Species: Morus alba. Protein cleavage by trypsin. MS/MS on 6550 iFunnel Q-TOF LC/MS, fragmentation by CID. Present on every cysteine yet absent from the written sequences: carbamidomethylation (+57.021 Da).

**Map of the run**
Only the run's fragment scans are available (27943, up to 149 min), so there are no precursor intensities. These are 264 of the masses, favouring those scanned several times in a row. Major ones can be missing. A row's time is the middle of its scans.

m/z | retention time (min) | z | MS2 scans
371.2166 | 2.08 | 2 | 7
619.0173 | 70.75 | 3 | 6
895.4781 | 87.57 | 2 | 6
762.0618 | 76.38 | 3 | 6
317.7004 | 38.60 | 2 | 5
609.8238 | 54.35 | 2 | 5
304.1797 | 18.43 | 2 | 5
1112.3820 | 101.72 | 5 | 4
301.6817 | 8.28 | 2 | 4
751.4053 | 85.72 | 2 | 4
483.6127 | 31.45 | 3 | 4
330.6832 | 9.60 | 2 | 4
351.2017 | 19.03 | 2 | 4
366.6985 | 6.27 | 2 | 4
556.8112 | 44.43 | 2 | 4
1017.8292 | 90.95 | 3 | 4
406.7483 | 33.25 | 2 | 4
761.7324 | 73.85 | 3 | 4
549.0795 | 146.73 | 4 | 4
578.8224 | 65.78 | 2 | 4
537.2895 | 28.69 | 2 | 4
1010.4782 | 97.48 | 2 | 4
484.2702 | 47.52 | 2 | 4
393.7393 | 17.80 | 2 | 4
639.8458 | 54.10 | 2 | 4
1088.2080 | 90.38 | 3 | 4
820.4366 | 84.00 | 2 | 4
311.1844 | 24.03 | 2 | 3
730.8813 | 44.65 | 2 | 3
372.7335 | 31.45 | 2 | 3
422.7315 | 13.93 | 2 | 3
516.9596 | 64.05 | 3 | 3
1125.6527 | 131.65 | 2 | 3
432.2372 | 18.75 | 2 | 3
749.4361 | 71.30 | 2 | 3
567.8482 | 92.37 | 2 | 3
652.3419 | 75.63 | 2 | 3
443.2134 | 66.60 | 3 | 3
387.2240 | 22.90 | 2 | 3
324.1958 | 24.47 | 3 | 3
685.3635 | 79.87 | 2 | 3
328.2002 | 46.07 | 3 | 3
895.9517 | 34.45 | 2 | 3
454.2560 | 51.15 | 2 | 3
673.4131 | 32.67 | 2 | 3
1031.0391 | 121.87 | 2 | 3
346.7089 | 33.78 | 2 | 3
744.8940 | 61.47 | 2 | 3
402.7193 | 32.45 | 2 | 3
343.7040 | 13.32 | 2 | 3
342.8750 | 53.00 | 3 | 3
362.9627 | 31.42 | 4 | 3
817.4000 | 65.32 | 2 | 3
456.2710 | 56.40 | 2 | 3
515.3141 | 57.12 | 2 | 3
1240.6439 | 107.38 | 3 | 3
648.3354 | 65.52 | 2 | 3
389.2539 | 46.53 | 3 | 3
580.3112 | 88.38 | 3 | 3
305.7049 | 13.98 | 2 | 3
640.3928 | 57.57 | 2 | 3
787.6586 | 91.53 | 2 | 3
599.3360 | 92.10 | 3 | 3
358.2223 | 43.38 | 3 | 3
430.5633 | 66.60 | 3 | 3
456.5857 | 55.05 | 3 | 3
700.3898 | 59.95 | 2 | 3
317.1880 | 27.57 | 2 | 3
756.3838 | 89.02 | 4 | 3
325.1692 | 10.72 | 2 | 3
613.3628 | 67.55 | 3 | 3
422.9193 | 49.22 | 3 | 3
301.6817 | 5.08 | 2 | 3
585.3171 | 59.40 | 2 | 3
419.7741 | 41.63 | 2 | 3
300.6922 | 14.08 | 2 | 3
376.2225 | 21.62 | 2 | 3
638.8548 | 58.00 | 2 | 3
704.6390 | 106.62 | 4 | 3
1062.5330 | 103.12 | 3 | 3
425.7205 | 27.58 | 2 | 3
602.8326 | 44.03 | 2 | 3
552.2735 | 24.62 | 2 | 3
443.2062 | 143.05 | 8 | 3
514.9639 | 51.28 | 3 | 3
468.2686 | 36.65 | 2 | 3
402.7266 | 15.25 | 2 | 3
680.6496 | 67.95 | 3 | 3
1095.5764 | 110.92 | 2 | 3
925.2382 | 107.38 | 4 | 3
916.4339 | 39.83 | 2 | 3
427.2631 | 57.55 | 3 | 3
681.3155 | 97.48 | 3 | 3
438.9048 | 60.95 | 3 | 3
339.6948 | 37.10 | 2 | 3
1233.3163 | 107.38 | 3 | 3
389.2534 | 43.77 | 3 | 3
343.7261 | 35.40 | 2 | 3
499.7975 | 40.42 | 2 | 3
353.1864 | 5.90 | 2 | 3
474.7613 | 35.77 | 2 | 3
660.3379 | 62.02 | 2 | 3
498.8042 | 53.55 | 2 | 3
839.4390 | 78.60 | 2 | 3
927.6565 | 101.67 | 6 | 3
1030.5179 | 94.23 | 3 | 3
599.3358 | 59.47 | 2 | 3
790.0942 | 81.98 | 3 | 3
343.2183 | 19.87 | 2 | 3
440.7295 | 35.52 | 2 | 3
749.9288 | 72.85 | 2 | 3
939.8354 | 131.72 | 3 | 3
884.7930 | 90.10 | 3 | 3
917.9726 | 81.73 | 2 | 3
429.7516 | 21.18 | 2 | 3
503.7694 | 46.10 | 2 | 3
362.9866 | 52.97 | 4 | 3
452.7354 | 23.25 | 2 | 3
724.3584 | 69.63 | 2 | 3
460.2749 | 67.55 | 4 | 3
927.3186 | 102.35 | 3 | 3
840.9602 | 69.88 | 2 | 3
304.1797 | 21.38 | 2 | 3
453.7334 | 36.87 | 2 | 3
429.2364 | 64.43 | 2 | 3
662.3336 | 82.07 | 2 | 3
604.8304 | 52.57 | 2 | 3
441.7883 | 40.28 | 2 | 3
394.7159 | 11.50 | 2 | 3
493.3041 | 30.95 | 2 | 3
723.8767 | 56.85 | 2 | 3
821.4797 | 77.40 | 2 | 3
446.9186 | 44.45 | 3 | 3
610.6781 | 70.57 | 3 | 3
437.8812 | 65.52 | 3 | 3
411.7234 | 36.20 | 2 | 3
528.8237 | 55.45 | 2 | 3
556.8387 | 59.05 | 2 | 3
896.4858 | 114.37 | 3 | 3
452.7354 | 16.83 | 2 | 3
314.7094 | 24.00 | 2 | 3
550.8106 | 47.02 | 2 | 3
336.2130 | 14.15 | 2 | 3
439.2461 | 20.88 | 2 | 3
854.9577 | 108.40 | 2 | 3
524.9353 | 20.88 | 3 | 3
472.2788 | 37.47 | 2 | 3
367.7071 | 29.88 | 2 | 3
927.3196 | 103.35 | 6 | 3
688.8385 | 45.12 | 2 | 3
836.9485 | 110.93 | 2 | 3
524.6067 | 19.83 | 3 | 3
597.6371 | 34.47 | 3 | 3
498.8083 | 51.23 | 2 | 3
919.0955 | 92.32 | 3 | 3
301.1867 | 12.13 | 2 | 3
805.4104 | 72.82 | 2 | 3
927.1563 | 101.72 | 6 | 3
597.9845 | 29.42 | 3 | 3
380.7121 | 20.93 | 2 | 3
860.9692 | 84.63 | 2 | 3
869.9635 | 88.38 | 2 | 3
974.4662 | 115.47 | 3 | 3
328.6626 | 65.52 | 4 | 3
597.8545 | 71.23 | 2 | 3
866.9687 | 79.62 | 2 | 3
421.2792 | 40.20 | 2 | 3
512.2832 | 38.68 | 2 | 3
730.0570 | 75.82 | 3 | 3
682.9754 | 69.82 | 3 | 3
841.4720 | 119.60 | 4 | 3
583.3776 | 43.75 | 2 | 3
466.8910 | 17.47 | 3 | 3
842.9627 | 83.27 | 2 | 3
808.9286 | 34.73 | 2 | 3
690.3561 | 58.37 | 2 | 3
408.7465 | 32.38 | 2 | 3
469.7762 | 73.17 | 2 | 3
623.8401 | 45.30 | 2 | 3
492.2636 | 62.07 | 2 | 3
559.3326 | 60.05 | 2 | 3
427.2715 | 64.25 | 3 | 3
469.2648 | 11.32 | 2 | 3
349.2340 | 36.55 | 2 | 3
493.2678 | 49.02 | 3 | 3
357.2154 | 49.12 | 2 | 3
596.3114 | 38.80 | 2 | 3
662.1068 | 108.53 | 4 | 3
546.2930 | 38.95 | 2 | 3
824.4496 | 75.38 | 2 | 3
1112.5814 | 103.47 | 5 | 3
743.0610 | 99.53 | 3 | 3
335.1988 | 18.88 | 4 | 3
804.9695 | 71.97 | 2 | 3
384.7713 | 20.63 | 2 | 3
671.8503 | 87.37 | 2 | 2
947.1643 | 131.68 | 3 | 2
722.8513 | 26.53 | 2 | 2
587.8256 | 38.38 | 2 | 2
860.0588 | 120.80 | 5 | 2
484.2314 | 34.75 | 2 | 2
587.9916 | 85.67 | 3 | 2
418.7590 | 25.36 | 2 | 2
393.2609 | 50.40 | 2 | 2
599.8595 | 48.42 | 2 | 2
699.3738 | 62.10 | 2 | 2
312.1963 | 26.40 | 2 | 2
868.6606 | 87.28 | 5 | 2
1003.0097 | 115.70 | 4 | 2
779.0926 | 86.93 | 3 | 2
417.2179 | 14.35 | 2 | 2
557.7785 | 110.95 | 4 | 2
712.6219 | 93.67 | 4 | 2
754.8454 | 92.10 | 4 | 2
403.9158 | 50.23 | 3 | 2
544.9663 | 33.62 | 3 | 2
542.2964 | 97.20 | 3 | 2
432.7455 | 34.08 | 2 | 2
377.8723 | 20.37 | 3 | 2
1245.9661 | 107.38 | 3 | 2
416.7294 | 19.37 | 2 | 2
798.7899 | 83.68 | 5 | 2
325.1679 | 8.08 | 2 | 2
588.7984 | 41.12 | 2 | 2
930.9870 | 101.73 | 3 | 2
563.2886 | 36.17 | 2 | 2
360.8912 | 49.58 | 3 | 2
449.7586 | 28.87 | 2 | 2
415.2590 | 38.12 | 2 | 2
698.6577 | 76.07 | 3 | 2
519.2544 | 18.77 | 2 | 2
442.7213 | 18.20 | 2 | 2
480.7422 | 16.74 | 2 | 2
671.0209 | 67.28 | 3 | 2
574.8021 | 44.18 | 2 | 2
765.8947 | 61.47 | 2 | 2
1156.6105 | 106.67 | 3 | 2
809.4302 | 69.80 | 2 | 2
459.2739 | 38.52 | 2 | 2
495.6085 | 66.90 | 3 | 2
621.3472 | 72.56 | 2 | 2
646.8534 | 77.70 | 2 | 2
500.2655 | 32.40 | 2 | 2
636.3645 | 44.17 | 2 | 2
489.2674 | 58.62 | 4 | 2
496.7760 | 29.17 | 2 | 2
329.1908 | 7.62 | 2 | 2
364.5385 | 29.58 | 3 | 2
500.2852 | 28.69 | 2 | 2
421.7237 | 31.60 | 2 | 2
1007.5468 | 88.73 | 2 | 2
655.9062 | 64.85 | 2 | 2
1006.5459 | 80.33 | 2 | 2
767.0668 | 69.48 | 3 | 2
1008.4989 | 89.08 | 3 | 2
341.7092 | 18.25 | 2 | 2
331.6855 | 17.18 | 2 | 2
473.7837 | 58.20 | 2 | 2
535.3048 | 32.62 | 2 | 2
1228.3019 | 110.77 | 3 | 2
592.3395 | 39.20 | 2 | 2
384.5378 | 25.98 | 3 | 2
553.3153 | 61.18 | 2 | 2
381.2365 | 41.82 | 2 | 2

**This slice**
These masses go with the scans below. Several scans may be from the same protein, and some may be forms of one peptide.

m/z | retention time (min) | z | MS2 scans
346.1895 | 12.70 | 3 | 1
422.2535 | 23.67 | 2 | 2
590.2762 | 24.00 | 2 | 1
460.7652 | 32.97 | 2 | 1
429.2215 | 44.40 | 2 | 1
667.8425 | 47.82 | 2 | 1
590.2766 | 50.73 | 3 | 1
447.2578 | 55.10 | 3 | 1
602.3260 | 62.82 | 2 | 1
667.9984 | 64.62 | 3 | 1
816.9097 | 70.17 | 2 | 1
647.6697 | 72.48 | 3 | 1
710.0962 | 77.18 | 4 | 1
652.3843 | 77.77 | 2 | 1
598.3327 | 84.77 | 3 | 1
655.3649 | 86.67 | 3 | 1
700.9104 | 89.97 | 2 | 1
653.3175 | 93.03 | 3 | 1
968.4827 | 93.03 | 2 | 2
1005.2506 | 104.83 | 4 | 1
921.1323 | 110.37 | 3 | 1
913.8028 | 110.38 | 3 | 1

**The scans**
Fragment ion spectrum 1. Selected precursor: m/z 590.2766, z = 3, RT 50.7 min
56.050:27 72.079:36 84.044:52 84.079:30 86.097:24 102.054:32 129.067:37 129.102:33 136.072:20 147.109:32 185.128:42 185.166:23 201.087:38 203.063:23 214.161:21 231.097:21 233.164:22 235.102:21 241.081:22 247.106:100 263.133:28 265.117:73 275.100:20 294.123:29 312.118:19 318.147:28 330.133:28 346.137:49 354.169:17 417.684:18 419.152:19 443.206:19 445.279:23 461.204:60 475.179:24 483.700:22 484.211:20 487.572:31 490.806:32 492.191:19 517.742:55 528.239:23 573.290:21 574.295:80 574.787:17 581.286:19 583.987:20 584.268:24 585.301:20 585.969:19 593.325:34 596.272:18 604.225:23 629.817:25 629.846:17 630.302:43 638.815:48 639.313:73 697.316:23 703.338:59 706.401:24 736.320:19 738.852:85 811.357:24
Matched peaks: 697.316 [y6], 417.684 [y7^2 +H], 461.204 [y8^2 +S], 517.742 [y9^2 +L], 574.295 [y10^2 +L], 638.815 [y11^2 +E], 703.338 [y12^2 +E], 738.852 [y13^2 +A], 129.102 [y1-H2O], 629.817 [y11-H2O^2], 630.302 [y11-NH3^2], 275.100 [b2-H2O], 346.137 [b3-H2O], 475.179 [b4-H2O], 604.225 [b5-H2O], 102.054 [a1], 265.117 [a2], 584.268 [precursor-H2O^3], 84.044 [immonium E-H2O], 86.097 [immonium L/I], 639.313 [y11^2 isotope]
First choice: EYAEELLSHSDSFNK - 0.99

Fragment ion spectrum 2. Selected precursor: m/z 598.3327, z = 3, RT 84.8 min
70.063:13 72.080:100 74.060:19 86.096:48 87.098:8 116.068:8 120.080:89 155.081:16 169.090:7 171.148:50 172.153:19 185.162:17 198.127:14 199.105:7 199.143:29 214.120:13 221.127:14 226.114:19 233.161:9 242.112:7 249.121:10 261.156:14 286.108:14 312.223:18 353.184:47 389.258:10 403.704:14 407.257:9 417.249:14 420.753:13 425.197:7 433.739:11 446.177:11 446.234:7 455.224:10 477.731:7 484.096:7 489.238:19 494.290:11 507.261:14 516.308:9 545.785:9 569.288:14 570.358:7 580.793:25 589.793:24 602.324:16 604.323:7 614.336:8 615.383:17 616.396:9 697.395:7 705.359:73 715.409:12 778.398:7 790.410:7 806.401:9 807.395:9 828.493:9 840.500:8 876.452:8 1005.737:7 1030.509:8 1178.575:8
Matched peaks: 74.060 [y1^2 +K], 507.261 [y4 +CSL], 705.359 [y6 +PT], 353.184 [y6^2], 806.401 [y7 +T], 403.704 [y7^2], 1178.575 [y11], 589.793 [y11^2], 199.143 [b2 +VV], 312.223 [b3 +L], 516.308 [b5 +FG], 615.383 [b6 +V], 840.500 [b9 +PGA], 489.238 [y4-H2O], 580.793 [y11-H2O^2], 171.148 [a2], 155.081 [int PG], 199.105 [int TP], 221.127 [int FT-CO], 249.121 [int FT], 417.249 [int VLFG], 70.063 [immonium P], 72.080 [immonium V], 86.096 [immonium L/I], 120.080 [immonium F], 87.098 [immonium L/I isotope]
First choice: VVLFGVPGAFTPTCSLK - 0.90

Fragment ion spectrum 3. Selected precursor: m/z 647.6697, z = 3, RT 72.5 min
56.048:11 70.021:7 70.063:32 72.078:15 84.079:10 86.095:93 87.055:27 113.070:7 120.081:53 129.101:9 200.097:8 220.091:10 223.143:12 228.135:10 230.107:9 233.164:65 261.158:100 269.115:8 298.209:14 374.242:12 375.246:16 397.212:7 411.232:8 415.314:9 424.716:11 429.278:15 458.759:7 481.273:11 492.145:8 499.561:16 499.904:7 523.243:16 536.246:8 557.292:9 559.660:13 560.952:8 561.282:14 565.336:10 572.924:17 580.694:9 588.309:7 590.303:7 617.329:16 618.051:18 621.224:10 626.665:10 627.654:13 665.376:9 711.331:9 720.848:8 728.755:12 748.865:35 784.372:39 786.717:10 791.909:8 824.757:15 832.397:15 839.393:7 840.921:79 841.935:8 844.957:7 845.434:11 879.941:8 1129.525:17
Matched peaks: 1129.525 [y9], 748.865 [y13^2], 784.372 [y14^2 +A], 840.921 [y15^2 +L], 261.158 [b2 +FL], 374.242 [b3 +L], 711.331 [y12-H2O^2], 832.397 [y15-NH3^2], 233.164 [a2], 298.209 [int LLA], 70.063 [immonium P], 72.078 [immonium V], 86.095 [immonium L/I], 87.055 [immonium N], 120.081 [immonium F]
First choice: FLLAGPNVIESEDHIMR - 0.50

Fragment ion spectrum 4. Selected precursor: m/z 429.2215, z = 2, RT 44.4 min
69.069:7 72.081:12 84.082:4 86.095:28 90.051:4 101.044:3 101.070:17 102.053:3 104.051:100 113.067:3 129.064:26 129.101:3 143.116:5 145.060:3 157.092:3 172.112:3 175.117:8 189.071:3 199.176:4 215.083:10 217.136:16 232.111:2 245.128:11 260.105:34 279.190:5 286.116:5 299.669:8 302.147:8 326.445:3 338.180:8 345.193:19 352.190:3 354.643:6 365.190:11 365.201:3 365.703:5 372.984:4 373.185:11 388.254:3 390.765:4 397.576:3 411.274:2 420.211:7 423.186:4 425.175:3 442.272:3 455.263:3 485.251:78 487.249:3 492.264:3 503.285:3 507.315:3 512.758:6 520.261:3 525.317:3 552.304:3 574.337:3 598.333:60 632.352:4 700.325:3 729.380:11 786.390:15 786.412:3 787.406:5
Matched peaks: 175.117 [y1 +R], 338.180 [y2 +Y], 485.251 [y3 +F], 598.333 [y4 +I], 299.669 [y4^2], 729.380 [y5 +M], 365.190 [y5^2], 786.390 [y6 +G], 129.064 [b2 +AG], 260.105 [b3 +M], 373.185 [b4 +I], 520.261 [b5 +F], 101.070 [a2], 232.111 [a3], 345.193 [a4], 492.264 [a5], 420.211 [precursor-H2O^2], 86.095 [immonium L/I], 104.051 [immonium M]
First choice: AGMIFYR - 0.95 or GAMIFYR - 0.05
The evidence is split between these peptides.

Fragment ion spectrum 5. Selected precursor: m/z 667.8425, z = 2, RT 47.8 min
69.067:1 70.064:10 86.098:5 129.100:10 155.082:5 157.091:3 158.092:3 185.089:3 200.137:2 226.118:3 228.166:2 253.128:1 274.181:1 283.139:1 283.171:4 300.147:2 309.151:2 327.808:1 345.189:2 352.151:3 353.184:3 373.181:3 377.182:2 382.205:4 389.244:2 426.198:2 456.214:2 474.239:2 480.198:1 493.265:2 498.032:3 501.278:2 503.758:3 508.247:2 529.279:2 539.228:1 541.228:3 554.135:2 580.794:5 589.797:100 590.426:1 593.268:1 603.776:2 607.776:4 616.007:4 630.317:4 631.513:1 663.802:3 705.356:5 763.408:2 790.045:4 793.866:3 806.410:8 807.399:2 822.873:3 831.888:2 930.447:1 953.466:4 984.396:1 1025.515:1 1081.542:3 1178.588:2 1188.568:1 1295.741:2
Relative to scan 2, this peptide measures about 458.31 Da lighter. The peaks in common include scan 2's y6, y6^2, y7, y11 and y11^2.
Matched peaks: 705.356 [y6], 353.184 [y6^2], 806.410 [y7 +T], 953.466 [y8 +F], 1081.542 [y10 +GA], 1178.588 [y11 +P], 589.797 [y11^2], 382.205 [b5], 529.279 [b6 +F], 630.317 [b7 +T], 1188.568 [b12], 503.758 [y9-H2O^2], 580.794 [y11-H2O^2], 129.100 [a2], 501.278 [a6], 155.082 [int PG], 226.118 [int PGA], 377.182 [int GAFT], 70.064 [immonium P], 86.098 [immonium L/I]
First choice: GVPGAFTPTCSLK - 0.99

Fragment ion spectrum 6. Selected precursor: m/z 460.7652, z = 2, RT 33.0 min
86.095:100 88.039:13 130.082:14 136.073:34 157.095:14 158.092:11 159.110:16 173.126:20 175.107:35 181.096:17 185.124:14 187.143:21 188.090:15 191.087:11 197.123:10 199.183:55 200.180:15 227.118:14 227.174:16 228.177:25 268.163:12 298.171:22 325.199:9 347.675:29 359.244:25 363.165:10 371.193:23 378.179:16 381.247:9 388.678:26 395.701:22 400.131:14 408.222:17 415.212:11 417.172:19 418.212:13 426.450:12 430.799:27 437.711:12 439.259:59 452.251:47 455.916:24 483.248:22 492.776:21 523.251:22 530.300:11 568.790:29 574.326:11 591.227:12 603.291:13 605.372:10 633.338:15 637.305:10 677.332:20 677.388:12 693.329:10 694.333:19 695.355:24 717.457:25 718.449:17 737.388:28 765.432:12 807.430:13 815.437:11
Matched peaks: 408.222 [y3 +FNK], 523.251 [y4 +D], 347.675 [y5^2 +K(carb)], 807.430 [y6 +L], 227.174 [b2 +LL], 395.701 [y6-NH3^2], 381.247 [b3-NH3], 199.183 [a2], 452.251 [precursor-NH3^2], 86.095 [immonium L/I], 88.039 [immonium D]
First choice: LLK(carb)DFNK - 0.50

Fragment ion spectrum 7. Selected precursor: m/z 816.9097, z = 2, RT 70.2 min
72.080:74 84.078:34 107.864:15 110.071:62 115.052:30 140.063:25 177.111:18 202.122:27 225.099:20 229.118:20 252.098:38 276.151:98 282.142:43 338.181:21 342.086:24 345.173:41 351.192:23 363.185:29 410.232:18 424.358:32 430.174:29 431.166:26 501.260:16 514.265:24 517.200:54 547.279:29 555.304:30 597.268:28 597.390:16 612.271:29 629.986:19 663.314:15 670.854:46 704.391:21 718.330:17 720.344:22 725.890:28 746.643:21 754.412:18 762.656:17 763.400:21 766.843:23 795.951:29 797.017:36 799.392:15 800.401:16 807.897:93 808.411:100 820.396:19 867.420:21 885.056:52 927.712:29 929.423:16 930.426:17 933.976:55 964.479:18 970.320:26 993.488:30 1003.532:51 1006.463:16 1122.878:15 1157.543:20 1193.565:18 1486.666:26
Matched peaks: 276.151 [y2 +EK], 363.185 [y3 +S], 704.391 [y6 +LDL], 1003.532 [y9 +GLE], 670.854 [y12^2 +HSL], 430.174 [b3 +YT(fo)H], 517.200 [b4 +S], 800.401 [b7 +LGL], 929.423 [b8 +E], 1157.543 [b10 +LD], 345.173 [y3-H2O], 612.271 [b5-H2O], 807.897 [precursor-H2O^2], 808.411 [precursor-NH3^2], 338.181 [int HSL], 110.071 [immonium H], 930.426 [b8 isotope]
First choice: YT(fo)HSLGLELDLSEK - 0.40 or (fo)-YTHSLGLELDLSEK - 0.35
Too few site-determining ions to place the modification firmly.

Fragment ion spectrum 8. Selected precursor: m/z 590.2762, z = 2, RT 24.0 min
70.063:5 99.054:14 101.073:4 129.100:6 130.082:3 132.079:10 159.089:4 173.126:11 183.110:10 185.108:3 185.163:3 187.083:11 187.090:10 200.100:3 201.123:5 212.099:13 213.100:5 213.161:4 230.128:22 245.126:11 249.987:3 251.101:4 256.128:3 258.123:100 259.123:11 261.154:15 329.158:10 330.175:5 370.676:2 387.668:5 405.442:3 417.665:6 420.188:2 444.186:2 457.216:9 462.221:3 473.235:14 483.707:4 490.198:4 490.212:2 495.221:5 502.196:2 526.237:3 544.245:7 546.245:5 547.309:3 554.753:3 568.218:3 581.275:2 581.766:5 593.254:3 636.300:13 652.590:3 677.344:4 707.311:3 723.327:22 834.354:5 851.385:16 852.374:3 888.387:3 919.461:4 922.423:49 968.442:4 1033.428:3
Matched peaks: 261.154 [y2 +NK], 473.235 [y4 +PD], 636.300 [y5 +Y], 723.327 [y6 +S], 851.385 [y7 +Q], 922.423 [y8 +A], 554.753 [y9^2 +W], 258.123 [b2 +AW], 329.158 [b3 +A], 457.216 [b4 +Q], 544.245 [b5 +S], 707.311 [b6 +Y], 1033.428 [b9 +PDN], 129.100 [y1-H2O], 834.354 [y7-NH3], 546.245 [y9-NH3^2], 526.237 [b5-H2O], 230.128 [a2], 581.275 [precursor-H2O^2], 581.766 [precursor-NH3^2], 200.100 [int AQ], 251.101 [int SY], 70.063 [immonium P], 159.089 [immonium W]
First choice: AWAQSYPDNK - 0.99

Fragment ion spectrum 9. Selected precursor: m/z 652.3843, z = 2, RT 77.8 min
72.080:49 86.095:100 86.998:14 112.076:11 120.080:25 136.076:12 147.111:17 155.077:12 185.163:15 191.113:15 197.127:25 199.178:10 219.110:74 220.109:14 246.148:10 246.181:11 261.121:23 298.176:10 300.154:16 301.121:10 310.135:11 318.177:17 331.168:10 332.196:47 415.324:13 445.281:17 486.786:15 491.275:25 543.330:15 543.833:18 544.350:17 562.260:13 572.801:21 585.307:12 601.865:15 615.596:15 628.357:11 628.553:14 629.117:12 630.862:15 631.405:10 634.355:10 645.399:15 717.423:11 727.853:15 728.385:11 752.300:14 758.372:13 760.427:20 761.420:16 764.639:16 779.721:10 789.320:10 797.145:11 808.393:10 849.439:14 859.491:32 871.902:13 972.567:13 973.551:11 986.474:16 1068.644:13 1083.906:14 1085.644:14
Matched peaks: 147.111 [y1 +K], 246.181 [y2 +V], 645.399 [y5 +DLK(carb)], 760.427 [y6 +D], 859.491 [y7 +V], 972.567 [y8 +L], 486.786 [y8^2], 1085.644 [y9 +L], 543.330 [y9^2], 219.110 [b2 +FA], 332.196 [b3 +L], 445.281 [b4 +L], 544.350 [b5 +V], 628.357 [y5-NH3], 1068.644 [y9-NH3], 72.080 [immonium V], 86.095 [immonium L/I], 120.080 [immonium F], 543.833 [y9^2 isotope]
First choice: FALLVDDLK(carb)VK - 0.85

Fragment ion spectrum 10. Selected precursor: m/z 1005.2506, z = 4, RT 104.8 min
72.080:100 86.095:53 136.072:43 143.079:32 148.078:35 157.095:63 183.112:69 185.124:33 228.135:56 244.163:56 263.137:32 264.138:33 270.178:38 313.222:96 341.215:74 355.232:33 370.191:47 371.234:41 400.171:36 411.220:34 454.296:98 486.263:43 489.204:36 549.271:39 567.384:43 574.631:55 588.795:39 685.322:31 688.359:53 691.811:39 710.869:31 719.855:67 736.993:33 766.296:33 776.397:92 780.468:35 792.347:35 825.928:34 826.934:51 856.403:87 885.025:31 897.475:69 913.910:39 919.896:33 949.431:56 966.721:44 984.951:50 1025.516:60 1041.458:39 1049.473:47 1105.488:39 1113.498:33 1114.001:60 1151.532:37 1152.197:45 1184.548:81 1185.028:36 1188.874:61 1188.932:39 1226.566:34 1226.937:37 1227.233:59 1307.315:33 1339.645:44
Matched peaks: 486.263 [y4], 688.359 [y6 +TT], 856.403 [y14^2], 913.910 [y15^2 +D], 949.431 [y16^2 +A], 984.951 [y17^2 +A], 1049.473 [y18^2 +E], 1113.498 [y19^2 +Q], 1184.548 [y21^2 +AA], 1188.874 [y32^3], 1226.566 [y33^3 +L], 157.095 [b2 +VG], 228.135 [b3 +A], 341.215 [b4 +L], 454.296 [b5 +L], 567.384 [b6 +L], 719.855 [b14^2], 776.397 [b15^2 +L], 825.928 [b16^2 +V], 1025.516 [b20^2], 710.869 [b14-H2O^2], 313.222 [a4], 143.079 [int AA], 270.178 [int GLV], 355.232 [int GALL], 72.080 [immonium V], 86.095 [immonium L/I], 136.072 [immonium Y], 1114.001 [y19^2 isotope]
First choice: VGALLLCDMAHISGLVAAQEAADPFEYCDIVTTTTHK - 0.90

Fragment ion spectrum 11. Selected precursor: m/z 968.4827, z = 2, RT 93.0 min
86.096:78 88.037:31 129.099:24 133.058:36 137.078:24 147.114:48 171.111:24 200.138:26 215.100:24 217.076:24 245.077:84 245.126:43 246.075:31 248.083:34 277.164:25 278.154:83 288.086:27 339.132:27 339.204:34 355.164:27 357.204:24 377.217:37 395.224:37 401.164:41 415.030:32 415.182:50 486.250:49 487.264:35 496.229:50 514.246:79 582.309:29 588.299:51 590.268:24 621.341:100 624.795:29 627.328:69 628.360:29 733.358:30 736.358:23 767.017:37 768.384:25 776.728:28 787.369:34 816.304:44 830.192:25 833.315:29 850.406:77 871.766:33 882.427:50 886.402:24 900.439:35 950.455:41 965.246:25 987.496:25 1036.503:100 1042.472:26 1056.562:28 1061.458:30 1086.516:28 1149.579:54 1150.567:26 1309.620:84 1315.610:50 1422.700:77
Matched peaks: 147.114 [y1 +K], 278.154 [y2 +M], 377.217 [y3 +V], 621.341 [y5 +PF], 736.358 [y6 +D], 850.406 [y7 +N], 1036.503 [y9 +SV], 1149.579 [y10 +I], 1309.620 [y11 +C], 1422.700 [y12 +L], 768.384 [y13^2 +L], 401.164 [b4], 514.246 [b5 +L], 627.328 [b6 +L], 787.369 [b7 +C], 900.439 [b8 +I], 987.496 [b9 +S], 1315.610 [b12 +VND], 496.229 [b5-H2O], 882.427 [b8-H2O], 129.099 [a2], 486.250 [a5], 215.100 [int VD], 245.077 [int DE], 245.126 [int PF], 86.096 [immonium L/I]
First choice: GVDELLCISVNDPFVMK - 0.99

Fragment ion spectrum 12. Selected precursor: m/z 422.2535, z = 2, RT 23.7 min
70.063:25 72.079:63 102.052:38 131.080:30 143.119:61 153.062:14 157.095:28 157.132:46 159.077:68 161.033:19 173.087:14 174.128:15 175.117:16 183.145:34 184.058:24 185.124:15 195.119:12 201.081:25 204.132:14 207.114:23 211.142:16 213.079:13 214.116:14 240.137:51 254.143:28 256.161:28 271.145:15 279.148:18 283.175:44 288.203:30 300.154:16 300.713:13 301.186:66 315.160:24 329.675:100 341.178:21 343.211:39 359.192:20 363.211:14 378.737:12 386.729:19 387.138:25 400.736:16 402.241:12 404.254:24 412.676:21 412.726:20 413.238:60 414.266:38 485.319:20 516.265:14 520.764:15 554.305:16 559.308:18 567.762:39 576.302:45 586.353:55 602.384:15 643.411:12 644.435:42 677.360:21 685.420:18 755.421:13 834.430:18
Matched peaks: 204.132 [y2 +GK], 301.186 [y3 +P], 414.266 [y4 +L], 586.353 [y6 +TA], 685.420 [y7 +V], 343.211 [y7^2], 386.729 [y8^2 +S], 159.077 [b2 +AS], 359.192 [b4 +VT], 283.175 [y3-H2O], 755.421 [y8-NH3], 240.137 [b3-H2O], 341.178 [b4-H2O], 131.080 [a2], 413.238 [precursor-H2O^2], 70.063 [immonium P], 72.079 [immonium V]
First choice: ASVTALPGK - 0.90

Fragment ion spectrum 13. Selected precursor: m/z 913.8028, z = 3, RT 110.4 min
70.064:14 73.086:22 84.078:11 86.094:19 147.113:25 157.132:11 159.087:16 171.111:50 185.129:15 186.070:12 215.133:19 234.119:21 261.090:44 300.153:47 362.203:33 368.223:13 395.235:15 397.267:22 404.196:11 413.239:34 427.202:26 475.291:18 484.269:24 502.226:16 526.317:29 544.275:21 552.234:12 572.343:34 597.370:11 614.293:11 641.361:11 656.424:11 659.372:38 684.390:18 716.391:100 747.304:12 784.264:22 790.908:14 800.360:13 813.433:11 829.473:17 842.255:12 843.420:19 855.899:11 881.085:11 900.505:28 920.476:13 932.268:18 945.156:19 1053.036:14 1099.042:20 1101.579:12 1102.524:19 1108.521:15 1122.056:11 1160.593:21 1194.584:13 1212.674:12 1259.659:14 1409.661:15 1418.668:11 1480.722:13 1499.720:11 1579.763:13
Matched peaks: 147.113 [y1 +K], 362.203 [y3 +TN], 475.291 [y4 +L], 572.343 [y5 +P], 659.372 [y6 +S], 716.391 [y7 +G], 829.473 [y8 +L], 900.505 [y9 +A], 1160.593 [y11 +ME], 1259.659 [y12 +V], 171.111 [b2 +GI], 300.153 [b3 +E], 413.239 [b4 +L], 526.317 [b5 +I], 597.370 [b6 +A], 684.390 [b7 +S], 813.433 [b8 +E], 1480.722 [b14], 641.361 [y6-H2O], 1099.042 [y21-NH3^2], 395.235 [b4-H2O], 157.132 [int IA-CO], 185.129 [int IA], 261.090 [int ME], 70.064 [immonium P], 86.094 [immonium L/I]
First choice: GIELIASENFTSFAVMEALGSPLTNK - 0.99

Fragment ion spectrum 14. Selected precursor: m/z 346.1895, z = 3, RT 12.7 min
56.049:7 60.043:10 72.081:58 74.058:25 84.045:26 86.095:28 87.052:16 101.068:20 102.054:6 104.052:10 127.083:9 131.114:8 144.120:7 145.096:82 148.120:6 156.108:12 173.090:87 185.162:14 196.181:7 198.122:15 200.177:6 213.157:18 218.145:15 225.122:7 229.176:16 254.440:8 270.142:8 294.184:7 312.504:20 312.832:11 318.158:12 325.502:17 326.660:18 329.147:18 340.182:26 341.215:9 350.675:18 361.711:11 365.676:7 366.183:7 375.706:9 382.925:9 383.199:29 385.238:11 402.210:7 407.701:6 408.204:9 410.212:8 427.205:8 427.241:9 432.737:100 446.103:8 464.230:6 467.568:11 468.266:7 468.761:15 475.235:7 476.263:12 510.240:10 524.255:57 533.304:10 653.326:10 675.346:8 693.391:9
Matched peaks: 427.205 [y3 +HDR], 524.255 [y4 +P], 326.660 [y5^2 +Q], 383.199 [y6^2 +L], 432.737 [y7^2 +V], 312.504 [y8^3 +A], 173.090 [b2 +TA], 385.238 [b4 +VL], 74.058 [a1], 145.096 [a2], 340.182 [precursor-H2O^3], 185.162 [int VL-CO], 213.157 [int VL], 341.215 [int VLQ], 476.263 [int LQPH], 72.081 [immonium V], 84.045 [immonium Q-NH3], 86.095 [immonium L/I]
First choice: TAVLQPHDR - 0.98

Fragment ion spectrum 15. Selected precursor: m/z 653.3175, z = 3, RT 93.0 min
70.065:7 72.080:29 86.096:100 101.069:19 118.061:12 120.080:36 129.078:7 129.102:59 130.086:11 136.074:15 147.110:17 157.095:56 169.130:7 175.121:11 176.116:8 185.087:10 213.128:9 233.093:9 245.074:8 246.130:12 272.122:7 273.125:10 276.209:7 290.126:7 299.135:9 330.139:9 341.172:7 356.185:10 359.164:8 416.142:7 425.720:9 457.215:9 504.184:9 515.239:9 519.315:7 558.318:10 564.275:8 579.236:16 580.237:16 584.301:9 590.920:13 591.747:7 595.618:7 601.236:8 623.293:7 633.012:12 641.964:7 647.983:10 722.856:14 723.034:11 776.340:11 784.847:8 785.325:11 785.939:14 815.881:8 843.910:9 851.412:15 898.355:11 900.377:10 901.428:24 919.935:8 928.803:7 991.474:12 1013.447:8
Matched peaks: no ion series assigned
First choice: no peptide assigned

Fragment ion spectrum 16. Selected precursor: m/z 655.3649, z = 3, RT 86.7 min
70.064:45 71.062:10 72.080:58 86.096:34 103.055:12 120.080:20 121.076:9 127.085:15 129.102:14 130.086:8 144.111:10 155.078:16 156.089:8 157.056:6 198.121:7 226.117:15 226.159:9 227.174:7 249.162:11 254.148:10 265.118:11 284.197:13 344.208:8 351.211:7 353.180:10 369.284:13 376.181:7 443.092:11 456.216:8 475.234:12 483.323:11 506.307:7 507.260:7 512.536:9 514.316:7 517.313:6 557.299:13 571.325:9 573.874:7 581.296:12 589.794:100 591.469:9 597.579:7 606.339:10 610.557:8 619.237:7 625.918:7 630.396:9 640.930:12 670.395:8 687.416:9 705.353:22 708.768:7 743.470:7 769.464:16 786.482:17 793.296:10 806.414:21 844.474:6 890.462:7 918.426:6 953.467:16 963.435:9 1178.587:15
Matched peaks: 507.260 [y4], 705.353 [y6 +PT], 353.180 [y6^2], 806.414 [y7 +T], 953.467 [y8 +F], 1178.587 [y11 +PGA], 589.794 [y11^2], 483.323 [b4], 630.396 [b5 +F], 687.416 [b6 +G], 344.208 [b6^2], 786.482 [b7 +V], 506.307 [b10^2 +PGA], 129.102 [y1-H2O], 130.086 [y1-NH3], 254.148 [b2-NH3], 127.085 [b2-H2O^2], 670.395 [b6-NH3], 769.464 [b7-NH3], 571.325 [b11-NH3^2], 144.111 [a1], 226.117 [int PGA], 70.064 [immonium P], 72.080 [immonium V], 86.096 [immonium L/I], 120.080 [immonium F]
First choice: K(carb)VVLFGVPGAFTPTCSLK - 0.30 or (carb)-KVVLFGVPGAFTPTCSLK - 0.05
Too few site-determining ions to place the modification firmly.

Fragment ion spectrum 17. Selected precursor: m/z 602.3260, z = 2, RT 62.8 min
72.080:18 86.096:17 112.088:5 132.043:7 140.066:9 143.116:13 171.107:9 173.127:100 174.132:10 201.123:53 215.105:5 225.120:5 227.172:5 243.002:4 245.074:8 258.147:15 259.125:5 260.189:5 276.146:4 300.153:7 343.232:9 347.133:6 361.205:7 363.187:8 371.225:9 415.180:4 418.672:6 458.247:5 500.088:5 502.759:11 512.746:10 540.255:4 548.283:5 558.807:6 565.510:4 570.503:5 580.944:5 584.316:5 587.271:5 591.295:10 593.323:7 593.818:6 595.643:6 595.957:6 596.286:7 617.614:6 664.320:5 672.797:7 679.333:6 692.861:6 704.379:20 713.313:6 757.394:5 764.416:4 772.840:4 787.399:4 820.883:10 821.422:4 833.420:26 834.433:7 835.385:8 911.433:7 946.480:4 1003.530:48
Matched peaks: 363.187 [y3 +SEK], 591.295 [y5 +DL], 704.379 [y6 +L], 833.420 [y7 +E], 1003.530 [y9 +GL], 558.807 [y10^2 +L], 201.123 [b2 +SL], 258.147 [b3 +G], 371.225 [b4 +L], 259.125 [y2-NH3], 173.127 [a2], 343.232 [a4], 593.323 [precursor-H2O^2], 593.818 [precursor-NH3^2], 300.153 [int GLE], 86.096 [immonium L/I], 174.132 [a2 isotope]
First choice: SLGLELDLSEK - 0.99

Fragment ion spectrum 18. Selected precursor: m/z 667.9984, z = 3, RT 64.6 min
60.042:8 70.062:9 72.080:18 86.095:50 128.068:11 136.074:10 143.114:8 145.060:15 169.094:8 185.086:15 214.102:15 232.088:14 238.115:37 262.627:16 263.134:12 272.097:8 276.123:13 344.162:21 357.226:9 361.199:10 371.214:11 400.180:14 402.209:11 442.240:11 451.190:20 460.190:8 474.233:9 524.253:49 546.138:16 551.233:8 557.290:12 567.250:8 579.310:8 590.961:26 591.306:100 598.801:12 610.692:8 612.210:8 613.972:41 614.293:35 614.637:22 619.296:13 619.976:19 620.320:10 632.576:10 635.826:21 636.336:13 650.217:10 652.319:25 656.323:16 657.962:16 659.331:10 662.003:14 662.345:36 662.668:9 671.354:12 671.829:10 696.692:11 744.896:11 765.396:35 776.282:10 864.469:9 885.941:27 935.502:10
Matched peaks: 214.102 [y3^2 +HDR], 524.253 [y4 +P], 652.319 [y5 +Q], 765.396 [y6 +L], 864.469 [y7 +V], 935.502 [y8 +A], 635.826 [y11^2 +AYT], 671.354 [y12^2 +A], 744.896 [y13^2 +F], 885.941 [y16^2 +PAN], 619.976 [y17^3 +S], 145.060 [b2 +SG], 400.180 [b5 +SPA], 591.306 [y10-H2O^2], 662.345 [y12-H2O^2], 662.003 [precursor-H2O^3], 70.062 [immonium P], 72.080 [immonium V], 86.095 [immonium L/I], 136.074 [immonium Y]
First choice: SGSPANFAAYTAVLQPHDR - 0.99

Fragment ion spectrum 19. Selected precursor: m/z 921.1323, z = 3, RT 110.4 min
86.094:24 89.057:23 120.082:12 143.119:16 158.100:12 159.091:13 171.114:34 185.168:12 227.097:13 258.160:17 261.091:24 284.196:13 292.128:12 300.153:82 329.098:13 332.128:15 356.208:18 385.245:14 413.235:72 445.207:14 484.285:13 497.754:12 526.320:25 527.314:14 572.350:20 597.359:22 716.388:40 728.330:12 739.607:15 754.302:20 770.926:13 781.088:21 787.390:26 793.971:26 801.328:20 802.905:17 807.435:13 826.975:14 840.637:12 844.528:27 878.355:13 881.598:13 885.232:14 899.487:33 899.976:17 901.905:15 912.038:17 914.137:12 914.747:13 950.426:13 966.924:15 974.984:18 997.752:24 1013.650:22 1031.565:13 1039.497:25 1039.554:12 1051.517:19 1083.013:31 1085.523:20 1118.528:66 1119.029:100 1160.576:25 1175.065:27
Matched peaks: 572.350 [y5], 716.388 [y7 +GS], 974.984 [y18^2], 1039.497 [y19^2 +E], 1083.013 [y20^2 +S], 1118.528 [y21^2 +A], 1175.065 [y22^2 +I], 171.114 [b2 +GI], 300.153 [b3 +E], 413.235 [b4 +L], 526.320 [b5 +I], 597.359 [b6 +A], 143.119 [a2], 385.245 [a4], 86.094 [immonium L/I], 120.082 [immonium F], 1119.029 [y21^2 isotope]
First choice: GIELIASENFTSFAVMEALGSPLTNK and a sodium ion in place of a proton (+21.982 Da), position not fixed by the fragments - 0.40

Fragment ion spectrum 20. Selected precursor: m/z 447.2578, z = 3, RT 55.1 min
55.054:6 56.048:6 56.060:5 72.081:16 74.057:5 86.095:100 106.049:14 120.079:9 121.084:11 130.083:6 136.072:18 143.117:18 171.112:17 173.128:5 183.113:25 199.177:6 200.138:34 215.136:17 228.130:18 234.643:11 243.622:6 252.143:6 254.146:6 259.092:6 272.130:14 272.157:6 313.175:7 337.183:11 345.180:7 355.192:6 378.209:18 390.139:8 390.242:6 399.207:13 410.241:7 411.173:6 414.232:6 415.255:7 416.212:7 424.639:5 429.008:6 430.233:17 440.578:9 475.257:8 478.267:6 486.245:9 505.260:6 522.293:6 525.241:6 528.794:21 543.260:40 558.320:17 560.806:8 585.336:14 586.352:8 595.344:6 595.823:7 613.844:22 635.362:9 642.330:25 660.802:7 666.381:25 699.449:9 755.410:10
Matched peaks: 399.207 [y3 +SHR], 486.245 [y4 +S], 243.622 [y4^2], 543.260 [y5 +G], 272.130 [y5^2], 642.330 [y6 +V], 755.410 [y7 +L], 378.209 [y7^2], 478.267 [y9^2 +TV], 528.794 [y10^2 +T], 585.336 [y11^2 +L], 613.844 [y12^2 +G], 171.112 [b2 +LG], 143.117 [a2], 215.136 [int LT], 272.157 [int GLT], 415.255 [int LTTV], 72.081 [immonium V], 86.095 [immonium L/I]
First choice: LGLTTVLVGSSHR - 0.90

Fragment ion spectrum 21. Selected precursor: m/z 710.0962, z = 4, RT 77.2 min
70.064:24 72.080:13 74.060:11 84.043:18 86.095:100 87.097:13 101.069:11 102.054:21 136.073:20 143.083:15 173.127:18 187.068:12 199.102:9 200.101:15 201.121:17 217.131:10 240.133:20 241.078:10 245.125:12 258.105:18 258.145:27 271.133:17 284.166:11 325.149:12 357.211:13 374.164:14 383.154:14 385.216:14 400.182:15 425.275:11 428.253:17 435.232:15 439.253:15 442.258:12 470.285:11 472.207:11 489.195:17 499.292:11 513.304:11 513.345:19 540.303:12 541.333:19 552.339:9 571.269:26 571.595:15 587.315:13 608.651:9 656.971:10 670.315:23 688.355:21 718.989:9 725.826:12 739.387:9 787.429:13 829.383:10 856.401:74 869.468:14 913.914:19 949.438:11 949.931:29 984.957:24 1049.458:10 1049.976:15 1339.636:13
Compared with scan 10, the neutral mass is about 1180.62 Da lighter. Recurring here: that scan's y6, y14^2, y15^2, y16^2, y17^2 and y18^2.
Matched peaks: 74.060 [y1^2 +K], 284.166 [y2 +H], 385.216 [y3 +T], 587.315 [y5 +TT], 688.355 [y6 +T], 787.429 [y7 +V], 856.401 [y14^2], 571.269 [y14^3], 913.914 [y15^2 +D], 949.438 [y16^2 +A], 984.957 [y17^2 +A], 656.971 [y17^3], 1049.458 [y18^2 +E], 201.121 [b2 +IS], 258.145 [b3 +G], 541.333 [b6 +LVA], 869.468 [b9 +AQE], 725.826 [y12-NH3^2], 240.133 [b3-H2O], 173.127 [a2], 143.083 [int AA], 200.101 [int AQ], 357.211 [int SGLV], 400.182 [int AAQE], 489.195 [int DPFE], 70.064 [immonium P], 72.080 [immonium V], 84.043 [immonium E-H2O], 86.095 [immonium L/I], 101.069 [immonium Q], 102.054 [immonium E], 87.097 [immonium L/I isotope]
First choice: ISGLVAAQEAADPFEYCDIVTTTTHK - 0.99

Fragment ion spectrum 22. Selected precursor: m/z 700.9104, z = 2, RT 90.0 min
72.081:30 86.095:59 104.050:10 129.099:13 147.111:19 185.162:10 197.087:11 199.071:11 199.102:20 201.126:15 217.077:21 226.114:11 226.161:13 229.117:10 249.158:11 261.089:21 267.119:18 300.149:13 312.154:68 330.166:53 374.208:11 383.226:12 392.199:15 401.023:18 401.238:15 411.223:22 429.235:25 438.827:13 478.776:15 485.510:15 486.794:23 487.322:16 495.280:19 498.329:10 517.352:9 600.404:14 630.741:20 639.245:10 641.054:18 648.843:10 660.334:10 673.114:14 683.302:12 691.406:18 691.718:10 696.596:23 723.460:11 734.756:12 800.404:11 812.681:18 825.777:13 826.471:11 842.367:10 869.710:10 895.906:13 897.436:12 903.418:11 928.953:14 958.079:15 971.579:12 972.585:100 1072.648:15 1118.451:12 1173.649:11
Matched peaks: 147.111 [y1 +K], 487.322 [y4 +LNL], 600.404 [y5 +I], 972.585 [y8 +PQF], 486.794 [y8^2], 330.166 [b3 +ESI], 429.235 [b4 +V], 199.071 [b2-H2O], 312.154 [b3-H2O], 411.223 [b4-H2O], 401.238 [a4], 72.081 [immonium V], 86.095 [immonium L/I]
First choice: ESIVPQFILNLK - 0.90

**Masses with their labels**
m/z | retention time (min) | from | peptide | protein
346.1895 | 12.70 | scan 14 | TAVLQPHDR | Serine hydroxymethyltransferase (W9RUJ2)
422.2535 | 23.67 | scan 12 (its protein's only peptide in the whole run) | ASVTALPGK | TPX2 C-terminal domain-containing protein (W9S668) (rests on one peptide)
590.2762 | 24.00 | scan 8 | AWAQSYPDNK | Glutaredoxin-dependent peroxiredoxin (W9SEV0)
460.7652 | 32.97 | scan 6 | LLK(carb)DFNK (uncertain) | Serine hydroxymethyltransferase (W9RUJ2), if the peptide is right
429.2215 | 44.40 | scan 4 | AGMIFYR | Serine hydroxymethyltransferase (W9RUJ2)
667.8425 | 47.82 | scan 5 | GVPGAFTPTCSLK | Glutaredoxin-dependent peroxiredoxin (W9SEV0)
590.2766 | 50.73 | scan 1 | EYAEELLSHSDSFNK | protein-serine/threonine phosphatase (W9S4N3)
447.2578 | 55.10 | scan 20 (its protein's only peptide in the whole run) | LGLTTVLVGSSHR | Uncharacterized protein (W9S2C3) (rests on one peptide)
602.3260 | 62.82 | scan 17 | SLGLELDLSEK | Glutaredoxin-dependent peroxiredoxin (W9SEV0)
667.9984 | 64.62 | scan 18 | SGSPANFAAYTAVLQPHDR | Serine hydroxymethyltransferase (W9RUJ2)
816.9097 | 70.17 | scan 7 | YT(fo)HSLGLELDLSEK (only a guess) | Glutaredoxin-dependent peroxiredoxin (W9SEV0), if the peptide is right
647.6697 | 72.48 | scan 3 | FLLAGPNVIESEDHIMR (uncertain) | 3-deoxy-8-phosphooctulonate synthase (A0A089Q605), if the peptide is right
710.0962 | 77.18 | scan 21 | ISGLVAAQEAADPFEYCDIVTTTTHK | Serine hydroxymethyltransferase (W9RUJ2)
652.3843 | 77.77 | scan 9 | FALLVDDLK(carb)VK | Glutaredoxin-dependent peroxiredoxin (W9SEV0)
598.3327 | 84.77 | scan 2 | VVLFGVPGAFTPTCSLK | Glutaredoxin-dependent peroxiredoxin (W9SEV0)
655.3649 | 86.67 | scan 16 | K(carb)VVLFGVPGAFTPTCSLK (only a guess) | Glutaredoxin-dependent peroxiredoxin (W9SEV0), if the peptide is right
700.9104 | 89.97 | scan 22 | ESIVPQFILNLK | Galactokinase (W9SUH5)
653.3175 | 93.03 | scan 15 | unknown | -
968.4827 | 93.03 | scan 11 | GVDELLCISVNDPFVMK | Glutaredoxin-dependent peroxiredoxin (W9SEV0)
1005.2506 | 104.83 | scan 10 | VGALLLCDMAHISGLVAAQEAADPFEYCDIVTTTTHK | Serine hydroxymethyltransferase (W9RUJ2)
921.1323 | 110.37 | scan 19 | GIELIASENFTSFAVMEALGSPLTNK and a sodium ion in place of a proton (+21.982 Da), position not fixed by the fragments (only a guess) | Serine hydroxymethyltransferase (W9RUJ2), if the peptide is right
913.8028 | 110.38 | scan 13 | GIELIASENFTSFAVMEALGSPLTNK | Serine hydroxymethyltransferase (W9RUJ2)

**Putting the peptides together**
- Scans 2, 5, 8, 9, 11 and 17: 6 peptides of Glutaredoxin-dependent peroxiredoxin (L484_001936, W9SEV0, Morus notabilis). These scans cover residues 38-54, 70-96, 111-121 and 130-140 of its 162 residues. Scans 7 and 16 may belong here too.
- Scans 4, 10, 13, 14, 18 and 21: 6 peptides of Serine hydroxymethyltransferase (L484_026837, W9RUJ2, Morus notabilis). These scans cover residues 33-58, 105-123, 208-244 and 251-257 of its 471 residues. Scans 6 and 19 may belong here too.